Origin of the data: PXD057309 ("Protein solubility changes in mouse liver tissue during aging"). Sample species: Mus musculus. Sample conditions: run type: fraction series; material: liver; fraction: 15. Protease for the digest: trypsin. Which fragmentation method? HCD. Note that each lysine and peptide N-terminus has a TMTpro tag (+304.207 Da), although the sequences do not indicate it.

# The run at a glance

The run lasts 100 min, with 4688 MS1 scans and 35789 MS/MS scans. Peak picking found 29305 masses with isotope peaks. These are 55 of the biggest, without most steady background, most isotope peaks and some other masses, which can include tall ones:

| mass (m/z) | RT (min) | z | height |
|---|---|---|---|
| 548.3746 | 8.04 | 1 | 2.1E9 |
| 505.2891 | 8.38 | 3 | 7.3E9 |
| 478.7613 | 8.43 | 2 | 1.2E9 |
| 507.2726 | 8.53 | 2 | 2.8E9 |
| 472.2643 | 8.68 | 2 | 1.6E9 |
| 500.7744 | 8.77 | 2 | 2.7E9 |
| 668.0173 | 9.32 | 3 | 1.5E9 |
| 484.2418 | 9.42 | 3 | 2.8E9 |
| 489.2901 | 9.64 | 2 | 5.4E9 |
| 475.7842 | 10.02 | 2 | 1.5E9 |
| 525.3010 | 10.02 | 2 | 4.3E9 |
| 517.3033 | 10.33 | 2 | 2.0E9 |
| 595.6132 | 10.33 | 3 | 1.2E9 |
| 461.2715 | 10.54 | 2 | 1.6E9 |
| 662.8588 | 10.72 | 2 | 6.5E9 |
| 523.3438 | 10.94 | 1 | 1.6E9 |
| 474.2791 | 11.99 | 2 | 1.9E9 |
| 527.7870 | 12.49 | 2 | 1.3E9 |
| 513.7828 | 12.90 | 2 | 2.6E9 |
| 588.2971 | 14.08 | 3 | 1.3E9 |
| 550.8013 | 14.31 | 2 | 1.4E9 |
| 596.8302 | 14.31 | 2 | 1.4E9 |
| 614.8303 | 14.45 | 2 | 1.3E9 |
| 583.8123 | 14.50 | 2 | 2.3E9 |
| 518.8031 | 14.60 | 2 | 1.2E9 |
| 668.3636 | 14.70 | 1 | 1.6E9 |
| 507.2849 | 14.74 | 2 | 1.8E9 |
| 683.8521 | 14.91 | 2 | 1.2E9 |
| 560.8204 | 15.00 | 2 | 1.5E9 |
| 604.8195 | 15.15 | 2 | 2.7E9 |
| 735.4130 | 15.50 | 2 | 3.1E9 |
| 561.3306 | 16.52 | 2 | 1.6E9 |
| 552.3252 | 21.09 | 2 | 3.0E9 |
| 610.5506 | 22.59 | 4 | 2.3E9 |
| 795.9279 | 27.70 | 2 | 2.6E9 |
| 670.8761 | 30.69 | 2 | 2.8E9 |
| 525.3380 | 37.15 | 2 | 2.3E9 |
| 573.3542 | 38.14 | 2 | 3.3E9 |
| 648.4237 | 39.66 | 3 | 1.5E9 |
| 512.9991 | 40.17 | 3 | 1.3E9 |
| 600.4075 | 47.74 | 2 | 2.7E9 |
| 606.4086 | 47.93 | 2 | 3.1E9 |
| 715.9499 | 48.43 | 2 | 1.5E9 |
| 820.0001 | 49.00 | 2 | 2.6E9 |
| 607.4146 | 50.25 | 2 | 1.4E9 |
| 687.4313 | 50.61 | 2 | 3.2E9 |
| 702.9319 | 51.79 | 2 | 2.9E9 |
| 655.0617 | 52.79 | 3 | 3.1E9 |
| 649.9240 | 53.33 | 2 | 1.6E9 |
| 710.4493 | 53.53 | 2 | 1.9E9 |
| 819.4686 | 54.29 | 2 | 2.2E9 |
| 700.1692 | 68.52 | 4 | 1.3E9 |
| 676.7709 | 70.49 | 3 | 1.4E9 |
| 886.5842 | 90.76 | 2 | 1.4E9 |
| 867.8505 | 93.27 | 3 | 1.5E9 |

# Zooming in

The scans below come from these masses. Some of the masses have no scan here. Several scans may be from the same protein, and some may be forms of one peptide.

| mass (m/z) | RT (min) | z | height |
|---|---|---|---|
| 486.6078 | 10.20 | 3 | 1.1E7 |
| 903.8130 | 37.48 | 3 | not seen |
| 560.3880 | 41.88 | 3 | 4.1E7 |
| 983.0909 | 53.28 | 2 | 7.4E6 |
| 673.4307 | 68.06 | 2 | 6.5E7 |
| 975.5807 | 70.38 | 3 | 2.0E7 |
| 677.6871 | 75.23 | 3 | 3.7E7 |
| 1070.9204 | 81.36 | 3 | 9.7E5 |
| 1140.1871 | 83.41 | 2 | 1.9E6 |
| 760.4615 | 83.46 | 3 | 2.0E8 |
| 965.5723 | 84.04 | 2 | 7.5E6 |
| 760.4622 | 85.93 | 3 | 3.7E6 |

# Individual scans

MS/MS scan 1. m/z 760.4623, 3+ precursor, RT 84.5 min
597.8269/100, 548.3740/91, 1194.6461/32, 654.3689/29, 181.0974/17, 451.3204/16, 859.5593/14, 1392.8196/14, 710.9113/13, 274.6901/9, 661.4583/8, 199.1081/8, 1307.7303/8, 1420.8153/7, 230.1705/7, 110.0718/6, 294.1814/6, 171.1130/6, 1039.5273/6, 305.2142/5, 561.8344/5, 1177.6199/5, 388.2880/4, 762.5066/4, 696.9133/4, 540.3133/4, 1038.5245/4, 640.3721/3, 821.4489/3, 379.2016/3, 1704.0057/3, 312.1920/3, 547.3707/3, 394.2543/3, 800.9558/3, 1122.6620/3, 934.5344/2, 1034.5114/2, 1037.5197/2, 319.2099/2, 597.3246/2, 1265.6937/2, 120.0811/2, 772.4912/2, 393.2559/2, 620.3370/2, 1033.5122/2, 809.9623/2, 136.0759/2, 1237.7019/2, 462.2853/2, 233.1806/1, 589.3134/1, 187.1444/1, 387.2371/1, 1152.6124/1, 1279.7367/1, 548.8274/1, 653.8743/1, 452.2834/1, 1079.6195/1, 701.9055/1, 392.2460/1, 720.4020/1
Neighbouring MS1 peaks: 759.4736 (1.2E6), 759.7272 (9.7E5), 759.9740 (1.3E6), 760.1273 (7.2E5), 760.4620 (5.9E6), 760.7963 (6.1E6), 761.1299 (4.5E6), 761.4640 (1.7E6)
Peak labels: 451.3204 is y1, 548.3740 is y2, 274.6901 is y2^2, 661.4583 is y3, 762.5066 is y4, 859.5593 is y5, 452.2834 is b1, 1079.6195 is b6, 540.3133 is b6^2, 1194.6461 is b7, 597.8269 is b7^2, 1307.7303 is b8, 654.3689 is b8^2, 1420.8153 is b9, 710.9113 is b9^2, 809.9623 is b11^2, 720.4020 is b3-17, 821.4489 is b4-17, 934.5344 is b5-17, 1177.6199 is b7-17, 589.3134 is b7-17^2, 701.9055 is b9-18^2, 800.9558 is b11-18^2, 1279.7367 is a8, 1392.8196 is a9, 171.1130 is int PT-28, 181.0974 is int PT-18, 199.1081 is int PT, 294.1814 is int LPT-18, 312.1920 is int LPT, 120.0811 is imm F, 305.2142 is cleaved tag
Best match: FRETLQDLLPTLPK - very strong, 99%

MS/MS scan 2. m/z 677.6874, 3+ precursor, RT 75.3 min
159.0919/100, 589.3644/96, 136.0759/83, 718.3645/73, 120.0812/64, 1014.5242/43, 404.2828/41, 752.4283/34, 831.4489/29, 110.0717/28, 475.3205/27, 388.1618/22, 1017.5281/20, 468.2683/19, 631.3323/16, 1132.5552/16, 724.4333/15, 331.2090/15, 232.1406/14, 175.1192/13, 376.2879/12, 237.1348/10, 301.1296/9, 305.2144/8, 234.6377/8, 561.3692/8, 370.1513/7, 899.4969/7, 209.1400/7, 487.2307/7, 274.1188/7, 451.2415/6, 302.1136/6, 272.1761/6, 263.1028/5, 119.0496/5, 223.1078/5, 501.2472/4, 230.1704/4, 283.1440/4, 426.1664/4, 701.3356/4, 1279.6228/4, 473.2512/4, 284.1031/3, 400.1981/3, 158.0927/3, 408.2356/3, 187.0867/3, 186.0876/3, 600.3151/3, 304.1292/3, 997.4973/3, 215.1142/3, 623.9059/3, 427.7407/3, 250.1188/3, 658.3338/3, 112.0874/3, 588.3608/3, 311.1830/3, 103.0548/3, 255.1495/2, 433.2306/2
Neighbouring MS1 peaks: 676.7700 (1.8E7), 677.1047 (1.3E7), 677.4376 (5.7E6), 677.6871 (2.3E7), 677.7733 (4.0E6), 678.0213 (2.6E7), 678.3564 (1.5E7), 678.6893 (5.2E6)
Peak labels: 175.1192 is y1, 232.1406 is y2, 331.2090 is y3, 468.2683 is y4, 234.6377 is y4^2, 631.3323 is y5, 718.3645 is y6, 831.4489 is y7, 1017.5281 is y8, 1132.5552 is y9, 1279.6228 is y10, 404.2828 is b1, 475.3205 is b2, 589.3644 is b3, 752.4283 is b4, 899.4969 is b5, 1014.5242 is b6, 158.0927 is y1-17, 215.1142 is y2-17, 451.2415 is y4-17, 701.3356 is y6-17, 997.4973 is b6-17, 376.2879 is a1, 561.3692 is a3, 724.4333 is a4, 186.0876 is int AN, 209.1400 is int HV-28, 237.1348 is int HV, 263.1028 is int FD, 274.1188 is int DW-28, 301.1296 is int YH, 302.1136 is int DW, 370.1513 is int SYH-18, 388.1618 is int SYH, 400.1981 is int YHV, 426.1664 is int YFD, 487.2307 is int SYHV, 501.2472 is int ISYH, 110.0717 is imm H, 112.0874 is imm R-17, 120.0812 is imm F, 136.0759 is imm Y, 159.0919 is imm W, 305.2144 is cleaved tag
Best match: VANYFDWISYHVGR - very strong, 99%

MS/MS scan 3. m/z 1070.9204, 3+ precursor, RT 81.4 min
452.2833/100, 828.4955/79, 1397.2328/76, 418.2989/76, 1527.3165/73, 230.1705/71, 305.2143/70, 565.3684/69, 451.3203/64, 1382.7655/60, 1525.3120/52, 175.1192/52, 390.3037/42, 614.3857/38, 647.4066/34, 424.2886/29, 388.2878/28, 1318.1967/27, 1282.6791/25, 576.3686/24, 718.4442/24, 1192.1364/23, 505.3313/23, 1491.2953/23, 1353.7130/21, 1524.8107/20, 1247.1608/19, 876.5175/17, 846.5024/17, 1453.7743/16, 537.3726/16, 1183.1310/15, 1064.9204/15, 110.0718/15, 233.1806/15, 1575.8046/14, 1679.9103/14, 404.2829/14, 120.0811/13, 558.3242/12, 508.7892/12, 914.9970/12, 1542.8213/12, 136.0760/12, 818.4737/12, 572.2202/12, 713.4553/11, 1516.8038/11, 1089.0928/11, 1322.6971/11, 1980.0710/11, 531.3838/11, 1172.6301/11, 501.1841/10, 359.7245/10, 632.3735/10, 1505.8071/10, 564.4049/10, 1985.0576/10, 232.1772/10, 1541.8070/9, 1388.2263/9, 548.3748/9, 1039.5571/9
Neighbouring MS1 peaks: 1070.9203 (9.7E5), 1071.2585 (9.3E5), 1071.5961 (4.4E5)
Peak labels: 175.1192 is y1, 632.3735 is y6, 828.4955 is y8, 1172.6301 is y12, 1382.7655 is y14, 1039.5571 is y20^2, 1089.0928 is y21^2, 1183.1310 is y23^2, 1247.1608 is y24^2, 1282.6791 is y25^2, 1318.1967 is y26^2, 1353.7130 is y27^2, 1397.2328 is y28^2, 418.2989 is b1, 505.3313 is b2, 576.3686 is b3, 647.4066 is b4, 718.4442 is b5, 846.5024 is b6, 914.9970 is b15^2, 1192.1364 is b21^2, 1679.9103 is y17-17, 1388.2263 is y28-18^2, 1453.7743 is b27-17^2, 390.3037 is a1, 548.3748 is a3, 1064.9204 is prec-18^3, 120.0811 is imm F, 136.0760 is imm Y, 305.2143 is cleaved tag
Best match: LSAAAQSTVYAFSARPLTGGEPVSLGSLR - strong, 90%

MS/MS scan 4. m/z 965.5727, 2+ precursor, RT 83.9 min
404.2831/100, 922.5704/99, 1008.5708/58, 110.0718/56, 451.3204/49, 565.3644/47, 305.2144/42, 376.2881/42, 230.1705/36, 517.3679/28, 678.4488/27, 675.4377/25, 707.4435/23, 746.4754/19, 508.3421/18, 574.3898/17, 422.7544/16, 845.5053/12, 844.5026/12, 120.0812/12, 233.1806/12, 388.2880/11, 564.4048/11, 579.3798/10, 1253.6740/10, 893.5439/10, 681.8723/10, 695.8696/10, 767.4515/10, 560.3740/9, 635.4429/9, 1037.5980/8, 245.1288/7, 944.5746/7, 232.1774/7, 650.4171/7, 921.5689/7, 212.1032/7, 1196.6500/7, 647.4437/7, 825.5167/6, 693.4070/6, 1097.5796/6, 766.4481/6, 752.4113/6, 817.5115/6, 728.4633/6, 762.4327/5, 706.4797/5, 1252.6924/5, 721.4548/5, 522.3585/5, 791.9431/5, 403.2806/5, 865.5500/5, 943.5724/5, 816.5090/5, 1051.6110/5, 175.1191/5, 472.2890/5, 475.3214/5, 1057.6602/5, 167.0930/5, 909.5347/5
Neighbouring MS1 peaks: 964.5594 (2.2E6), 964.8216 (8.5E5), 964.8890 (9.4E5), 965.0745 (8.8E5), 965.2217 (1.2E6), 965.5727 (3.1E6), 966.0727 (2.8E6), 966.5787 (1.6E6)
Peak labels: 451.3204 is y1, 508.3421 is y2, 565.3644 is y3, 678.4488 is y4, 825.5167 is y5, 922.5704 is y6, 1037.5980 is y7, 404.2831 is b1, 517.3679 is b2, 574.3898 is b3, 675.4377 is b4, 746.4754 is b5, 893.5439 is b6, 1008.5708 is b7, 1252.6924 is b9, 728.4633 is b5-18, 376.2881 is a1, 647.4437 is a4, 865.5500 is a6, 245.1288 is int PF, 120.0812 is imm F, 305.2144 is cleaved tag
Best match: VLGTAFDPFLGGK - very strong, 99%
Further peaks fit a co-eluting peptide: VVGFHVLGPNAGEVTQGFAAALK, charge 3, m/z 964.22; its peaks: 560.3740 is b3, 564.4048 is y2, 635.4429 is y3, 706.4797 is y4, 707.4435 is b4, 844.5026 is b5, 943.5724 is b6

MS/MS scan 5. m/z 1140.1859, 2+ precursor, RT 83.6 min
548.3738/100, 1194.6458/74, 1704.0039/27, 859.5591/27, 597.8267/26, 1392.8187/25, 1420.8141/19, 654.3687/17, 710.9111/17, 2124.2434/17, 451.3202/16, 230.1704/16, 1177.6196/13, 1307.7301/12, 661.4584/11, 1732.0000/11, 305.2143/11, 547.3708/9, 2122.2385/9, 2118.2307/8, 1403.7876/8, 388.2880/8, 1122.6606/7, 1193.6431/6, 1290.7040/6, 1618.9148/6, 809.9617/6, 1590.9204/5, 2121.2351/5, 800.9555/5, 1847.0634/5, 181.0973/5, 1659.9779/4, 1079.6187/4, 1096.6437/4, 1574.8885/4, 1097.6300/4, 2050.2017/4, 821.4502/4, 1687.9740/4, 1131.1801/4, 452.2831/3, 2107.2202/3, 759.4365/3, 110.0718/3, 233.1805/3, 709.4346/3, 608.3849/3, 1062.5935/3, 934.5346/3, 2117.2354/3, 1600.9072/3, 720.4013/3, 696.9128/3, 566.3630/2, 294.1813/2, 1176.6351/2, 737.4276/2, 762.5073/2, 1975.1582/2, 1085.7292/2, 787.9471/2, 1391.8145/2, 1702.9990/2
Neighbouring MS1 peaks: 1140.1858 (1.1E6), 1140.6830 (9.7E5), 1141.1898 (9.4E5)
The same neutral mass as scan 1, at another charge. Shared peaks include scan 1's b9, b9^2, b11^2, y1, y2, y3, y4 and y5.
Peak labels: 451.3202 is y1, 548.3738 is y2, 661.4584 is y3, 762.5073 is y4, 859.5591 is y5, 1085.7292 is y7, 452.2831 is b1, 608.3849 is b2, 737.4276 is b3, 1079.6187 is b6, 1194.6458 is b7, 597.8267 is b7^2, 1307.7301 is b8, 654.3687 is b8^2, 1420.8141 is b9, 710.9111 is b9^2, 759.4365 is b10^2, 1618.9148 is b11, 809.9617 is b11^2, 1732.0000 is b12, 720.4013 is b3-17, 821.4502 is b4-17, 934.5346 is b5-17, 1062.5935 is b6-17, 1176.6351 is b7-18, 1177.6196 is b7-17, 1290.7040 is b8-17, 1403.7876 is b9-17, 1600.9072 is b11-18, 800.9555 is b11-18^2, 709.4346 is a3, 1392.8187 is a9, 1590.9204 is a11, 1704.0039 is a12, 1131.1801 is prec-18^2, 305.2143 is cleaved tag
Best match: FRETLQDLLPTLPK - very strong, 99%

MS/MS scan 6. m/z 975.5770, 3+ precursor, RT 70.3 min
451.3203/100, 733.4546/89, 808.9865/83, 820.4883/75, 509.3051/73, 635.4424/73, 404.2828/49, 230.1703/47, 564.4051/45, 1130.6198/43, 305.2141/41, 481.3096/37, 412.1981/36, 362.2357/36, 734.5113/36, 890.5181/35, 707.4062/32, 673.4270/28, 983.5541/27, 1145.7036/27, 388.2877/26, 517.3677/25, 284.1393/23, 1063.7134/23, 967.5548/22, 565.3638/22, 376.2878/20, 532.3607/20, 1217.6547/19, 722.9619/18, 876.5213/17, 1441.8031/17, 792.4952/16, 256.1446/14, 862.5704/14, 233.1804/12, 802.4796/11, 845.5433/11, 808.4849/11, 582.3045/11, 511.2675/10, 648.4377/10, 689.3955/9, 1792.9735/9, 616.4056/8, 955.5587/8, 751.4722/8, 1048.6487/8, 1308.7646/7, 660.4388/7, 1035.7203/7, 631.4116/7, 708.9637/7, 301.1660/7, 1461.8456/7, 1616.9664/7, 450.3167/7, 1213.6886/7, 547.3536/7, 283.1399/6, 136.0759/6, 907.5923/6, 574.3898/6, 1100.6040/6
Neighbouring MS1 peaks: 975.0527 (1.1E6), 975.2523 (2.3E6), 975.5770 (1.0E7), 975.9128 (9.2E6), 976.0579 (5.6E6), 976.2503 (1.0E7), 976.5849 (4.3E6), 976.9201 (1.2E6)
Peak labels: 451.3203 is y1, 564.4051 is y2, 635.4424 is y3, 734.5113 is y4, 862.5704 is y5, 1048.6487 is y6, 1145.7036 is y7, 1308.7646 is y8, 404.2828 is b1, 517.3677 is b2, 574.3898 is b3, 631.4116 is b4, 1063.7134 is b5, 532.3607 is b5^2, 616.4056 is b7^2, 673.4270 is b8^2, 722.9619 is b9^2, 751.4722 is b10^2, 1616.9664 is b11, 808.9865 is b11^2, 890.5181 is b12^2, 845.5433 is y5-17, 376.2878 is a1, 1035.7203 is a5, 256.1446 is int PW-28, 283.1399 is int PAN, 284.1393 is int PW, 412.1981 is int PWQ, 511.2675 is int PWQV, 547.3536 is int GGK, 582.3045 is int PWQVA, 660.4388 is int IGGK, 136.0759 is imm Y, 305.2141 is cleaved tag
Best match: VIGGKPANVGDYPWQVAIK - very strong, 99%
Further peaks fit a co-eluting peptide: GFPTIYFSPANK, charge 2, m/z 975.56; its peaks: 509.3051 is b2, 565.3638 is y2, 707.4062 is b4, 733.4546 is y4, 820.4883 is b5, 967.5548 is y6, 983.5541 is b6, 1130.6198 is b7, 1217.6547 is b8, 1441.8031 is y10

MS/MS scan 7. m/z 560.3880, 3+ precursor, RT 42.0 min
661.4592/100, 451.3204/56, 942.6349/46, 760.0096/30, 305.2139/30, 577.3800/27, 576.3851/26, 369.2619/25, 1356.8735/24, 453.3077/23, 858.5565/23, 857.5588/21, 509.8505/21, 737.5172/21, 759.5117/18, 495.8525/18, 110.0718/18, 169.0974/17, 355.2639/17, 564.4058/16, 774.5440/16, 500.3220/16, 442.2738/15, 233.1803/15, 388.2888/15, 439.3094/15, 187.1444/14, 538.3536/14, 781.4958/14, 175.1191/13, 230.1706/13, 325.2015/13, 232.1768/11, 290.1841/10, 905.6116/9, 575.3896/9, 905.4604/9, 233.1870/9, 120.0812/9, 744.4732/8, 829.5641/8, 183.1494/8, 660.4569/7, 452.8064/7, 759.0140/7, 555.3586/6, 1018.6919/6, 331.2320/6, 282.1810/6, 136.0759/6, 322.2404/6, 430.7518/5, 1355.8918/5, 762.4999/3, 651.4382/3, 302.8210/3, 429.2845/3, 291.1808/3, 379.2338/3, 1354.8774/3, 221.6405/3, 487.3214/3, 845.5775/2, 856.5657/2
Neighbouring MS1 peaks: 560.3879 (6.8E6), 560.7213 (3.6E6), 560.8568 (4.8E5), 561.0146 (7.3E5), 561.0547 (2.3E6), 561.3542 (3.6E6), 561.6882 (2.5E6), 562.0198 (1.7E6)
Peak labels: 451.3204 is y1, 564.4058 is y2, 661.4592 is y3, 331.2320 is y3^2, 774.5440 is y4, 845.5775 is y5, 942.6349 is y6, 737.5172 is b1, 369.2619 is b1^2, 905.6116 is b3, 453.3077 is b3^2, 1018.6919 is b4, 509.8505 is b4^2, 282.1810 is int PAL, 379.2338 is int PALP, 305.2139 is cleaved tag
Best match: KPALPLK - very strong, 99%

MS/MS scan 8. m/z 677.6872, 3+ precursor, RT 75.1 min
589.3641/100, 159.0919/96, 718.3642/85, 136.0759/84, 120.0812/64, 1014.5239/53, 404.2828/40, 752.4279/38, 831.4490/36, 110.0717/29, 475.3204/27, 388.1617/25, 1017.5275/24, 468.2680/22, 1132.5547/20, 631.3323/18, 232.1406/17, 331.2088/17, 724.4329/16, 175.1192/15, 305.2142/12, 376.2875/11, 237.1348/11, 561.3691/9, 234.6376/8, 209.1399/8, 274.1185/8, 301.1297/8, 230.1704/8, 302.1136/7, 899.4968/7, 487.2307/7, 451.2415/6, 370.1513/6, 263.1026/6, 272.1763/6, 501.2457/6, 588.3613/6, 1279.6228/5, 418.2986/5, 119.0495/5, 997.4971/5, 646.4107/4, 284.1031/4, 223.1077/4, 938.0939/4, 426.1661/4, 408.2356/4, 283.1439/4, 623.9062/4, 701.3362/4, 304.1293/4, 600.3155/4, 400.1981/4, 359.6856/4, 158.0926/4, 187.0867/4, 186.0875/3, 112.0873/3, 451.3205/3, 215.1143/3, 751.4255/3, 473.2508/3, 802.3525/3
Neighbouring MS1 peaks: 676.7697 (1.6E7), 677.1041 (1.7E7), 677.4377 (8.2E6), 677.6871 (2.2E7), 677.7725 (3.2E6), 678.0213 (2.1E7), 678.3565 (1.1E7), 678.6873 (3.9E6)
The same precursor as scan 2 and at about the same time. The peaks in common include scan 2's y4, y4^2, y5, y6, y7, y8, y9 and y10.
Peak labels: 175.1192 is y1, 232.1406 is y2, 331.2088 is y3, 468.2680 is y4, 234.6376 is y4^2, 631.3323 is y5, 718.3642 is y6, 359.6856 is y6^2, 831.4490 is y7, 1017.5275 is y8, 1132.5547 is y9, 1279.6228 is y10, 404.2828 is b1, 475.3204 is b2, 589.3641 is b3, 752.4279 is b4, 899.4968 is b5, 1014.5239 is b6, 158.0926 is y1-17, 215.1143 is y2-17, 451.2415 is y4-17, 701.3362 is y6-17, 997.4971 is b6-17, 376.2875 is a1, 561.3691 is a3, 724.4329 is a4, 186.0875 is int AN, 209.1399 is int HV-28, 237.1348 is int HV, 263.1026 is int FD, 274.1185 is int DW-28, 301.1297 is int YH, 302.1136 is int DW, 370.1513 is int SYH-18, 388.1617 is int SYH, 400.1981 is int YHV, 426.1661 is int YFD, 487.2307 is int SYHV, 501.2457 is int ISYH, 110.0717 is imm H, 112.0873 is imm R-17, 120.0812 is imm F, 136.0759 is imm Y, 159.0919 is imm W, 305.2142 is cleaved tag
Best match: VANYFDWISYHVGR - very strong, 99%

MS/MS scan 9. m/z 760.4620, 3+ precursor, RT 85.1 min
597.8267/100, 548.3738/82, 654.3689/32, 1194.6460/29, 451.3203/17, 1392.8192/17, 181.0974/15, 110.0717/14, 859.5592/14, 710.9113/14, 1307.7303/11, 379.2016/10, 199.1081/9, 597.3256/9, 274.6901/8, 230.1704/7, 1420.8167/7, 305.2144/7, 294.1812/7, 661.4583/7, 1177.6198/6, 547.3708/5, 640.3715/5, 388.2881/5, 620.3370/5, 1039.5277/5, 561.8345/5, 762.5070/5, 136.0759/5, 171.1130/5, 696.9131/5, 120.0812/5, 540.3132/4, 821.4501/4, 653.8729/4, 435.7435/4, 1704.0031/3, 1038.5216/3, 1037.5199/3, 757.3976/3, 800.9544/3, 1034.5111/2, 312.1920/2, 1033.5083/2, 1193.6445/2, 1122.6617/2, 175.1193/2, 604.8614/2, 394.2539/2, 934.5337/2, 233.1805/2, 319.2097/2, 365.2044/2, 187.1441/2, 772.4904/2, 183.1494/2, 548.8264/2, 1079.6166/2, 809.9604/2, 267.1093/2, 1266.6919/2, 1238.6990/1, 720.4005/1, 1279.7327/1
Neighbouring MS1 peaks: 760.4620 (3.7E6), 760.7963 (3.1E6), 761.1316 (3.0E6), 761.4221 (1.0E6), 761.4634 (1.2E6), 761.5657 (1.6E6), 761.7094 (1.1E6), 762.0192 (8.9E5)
The same precursor as scan 1. Shared peaks include that scan's b9^2, b11^2, y1, y2, y2^2, y3, y4 and y5.
Peak labels: 451.3203 is y1, 548.3738 is y2, 274.6901 is y2^2, 661.4583 is y3, 762.5070 is y4, 859.5592 is y5, 1079.6166 is b6, 540.3132 is b6^2, 1194.6460 is b7, 597.8267 is b7^2, 1307.7303 is b8, 654.3689 is b8^2, 1420.8167 is b9, 710.9113 is b9^2, 809.9604 is b11^2, 720.4005 is b3-17, 821.4501 is b4-17, 934.5337 is b5-17, 1177.6198 is b7-17, 800.9544 is b11-18^2, 1279.7327 is a8, 1392.8192 is a9, 171.1130 is int PT-28, 181.0974 is int PT-18, 199.1081 is int PT, 294.1812 is int LPT-18, 312.1920 is int LPT, 120.0812 is imm F, 305.2144 is cleaved tag
Best match: FRETLQDLLPTLPK - very strong, 99%

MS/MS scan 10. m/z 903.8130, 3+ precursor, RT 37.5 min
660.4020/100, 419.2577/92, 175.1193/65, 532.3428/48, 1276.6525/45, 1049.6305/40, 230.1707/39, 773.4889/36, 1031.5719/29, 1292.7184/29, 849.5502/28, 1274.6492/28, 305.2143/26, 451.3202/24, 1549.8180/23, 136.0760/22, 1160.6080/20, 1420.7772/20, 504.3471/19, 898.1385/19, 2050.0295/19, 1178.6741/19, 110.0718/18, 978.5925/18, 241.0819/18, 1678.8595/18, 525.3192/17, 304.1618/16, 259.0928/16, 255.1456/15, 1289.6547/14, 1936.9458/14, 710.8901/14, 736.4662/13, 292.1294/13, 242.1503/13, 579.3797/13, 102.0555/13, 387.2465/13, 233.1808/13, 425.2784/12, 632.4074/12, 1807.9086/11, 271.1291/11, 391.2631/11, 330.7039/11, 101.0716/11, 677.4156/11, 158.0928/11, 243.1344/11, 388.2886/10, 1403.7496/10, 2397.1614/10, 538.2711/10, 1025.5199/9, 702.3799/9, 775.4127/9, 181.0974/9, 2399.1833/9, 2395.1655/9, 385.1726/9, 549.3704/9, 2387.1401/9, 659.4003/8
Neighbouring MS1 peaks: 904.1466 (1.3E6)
Peak labels: 175.1193 is y1, 304.1618 is y2, 736.4662 is y3, 849.5502 is y4, 425.2784 is y4^2, 978.5925 is y5, 1049.6305 is y6, 525.3192 is y6^2, 1178.6741 is y7, 1292.7184 is y8, 1420.7772 is y9, 710.8901 is y9^2, 1549.8180 is y10, 775.4127 is y10^2, 1678.8595 is y11, 1807.9086 is y12, 1936.9458 is y13, 2050.0295 is y14, 1025.5199 is y14^2, 419.2577 is b1, 532.3428 is b2, 660.4020 is b3, 773.4889 is b4, 1031.5719 is b6, 1160.6080 is b7, 1289.6547 is b8, 158.0928 is y1-17, 1403.7496 is y9-17, 702.3799 is y9-17^2, 391.2631 is a1, 504.3471 is a2, 632.4074 is a3, 898.1385 is prec-17^3, 241.0819 is int EE-18, 242.1503 is int LQ, 243.1344 is int LE, 259.0928 is int EE, 101.0716 is imm Q, 102.0555 is imm E, 305.2143 is cleaved tag
Best match: NLQLEEEEQNEAELKER - very strong, 99%

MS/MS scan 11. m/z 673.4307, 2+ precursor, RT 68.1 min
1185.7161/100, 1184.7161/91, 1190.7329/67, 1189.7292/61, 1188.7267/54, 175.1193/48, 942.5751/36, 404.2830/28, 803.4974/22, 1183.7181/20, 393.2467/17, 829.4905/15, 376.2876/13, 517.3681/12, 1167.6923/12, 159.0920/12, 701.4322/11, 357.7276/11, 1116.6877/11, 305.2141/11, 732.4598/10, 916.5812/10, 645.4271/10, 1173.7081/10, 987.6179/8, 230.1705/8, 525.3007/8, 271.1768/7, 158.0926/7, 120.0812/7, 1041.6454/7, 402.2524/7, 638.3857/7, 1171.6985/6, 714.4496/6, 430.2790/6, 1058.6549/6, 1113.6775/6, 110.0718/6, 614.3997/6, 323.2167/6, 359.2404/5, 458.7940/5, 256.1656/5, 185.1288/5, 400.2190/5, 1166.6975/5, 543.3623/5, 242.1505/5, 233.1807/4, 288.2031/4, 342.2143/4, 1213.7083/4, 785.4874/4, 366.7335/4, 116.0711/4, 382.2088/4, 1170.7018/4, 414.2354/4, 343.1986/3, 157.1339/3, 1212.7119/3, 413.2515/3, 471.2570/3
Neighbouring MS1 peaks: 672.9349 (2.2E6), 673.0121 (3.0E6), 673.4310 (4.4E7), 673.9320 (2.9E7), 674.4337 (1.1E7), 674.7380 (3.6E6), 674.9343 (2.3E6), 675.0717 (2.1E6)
Peak labels: 175.1193 is y1, 288.2031 is y2, 359.2404 is y3, 430.2790 is y4, 543.3623 is y5, 614.3997 is y6, 701.4322 is y7, 829.4905 is y8, 942.5751 is y9, 404.2830 is b1, 517.3681 is b2, 645.4271 is b3, 732.4598 is b4, 803.4974 is b5, 916.5812 is b6, 987.6179 is b7, 1058.6549 is b8, 158.0926 is y1-17, 271.1768 is y2-17, 342.2143 is y3-17, 413.2515 is y4-17, 714.4496 is b4-18, 785.4874 is b5-18, 376.2876 is a1, 256.1656 is int ALA, 343.1986 is int SALA, 400.2190 is int LQSA, 305.2141 is cleaved tag
Best match: VLQSALAAIR - very strong, 99%

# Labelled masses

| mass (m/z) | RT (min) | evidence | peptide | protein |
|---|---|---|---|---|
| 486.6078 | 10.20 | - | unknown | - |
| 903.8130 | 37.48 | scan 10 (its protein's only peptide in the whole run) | NLQLEEEEQNEAELKER | Nub1 (rests on one peptide) |
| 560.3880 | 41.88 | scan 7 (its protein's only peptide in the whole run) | KPALPLK | Ctdspl2 (rests on one peptide) |
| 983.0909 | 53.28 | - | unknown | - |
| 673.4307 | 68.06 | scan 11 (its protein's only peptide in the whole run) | VLQSALAAIR | Ilf2 (rests on one peptide) |
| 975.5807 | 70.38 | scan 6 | VIGGKPANVGDYPWQVAIK | Cfi |
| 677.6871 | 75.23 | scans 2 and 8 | VANYFDWISYHVGR | Cfi |
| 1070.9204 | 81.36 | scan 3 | LSAAAQSTVYAFSARPLTGGEPVSLGSLR | Gpx1 |
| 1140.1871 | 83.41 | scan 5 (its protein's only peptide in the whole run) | FRETLQDLLPTLPK | Sec14l4 (rests on one peptide) |
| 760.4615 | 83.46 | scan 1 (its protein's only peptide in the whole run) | FRETLQDLLPTLPK | Sec14l4 (rests on one peptide) |
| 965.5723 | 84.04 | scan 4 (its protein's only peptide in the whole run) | VLGTAFDPFLGGK | Hsph1 (rests on one peptide) |
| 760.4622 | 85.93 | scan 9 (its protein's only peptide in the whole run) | FRETLQDLLPTLPK | Sec14l4 (rests on one peptide) |

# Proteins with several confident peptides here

- Scans 2, 6 and 8: 2 peptides of Complement factor I (Cfi, Q61129). These scans cover residues 361-379 and 582-595 of its 603 residues.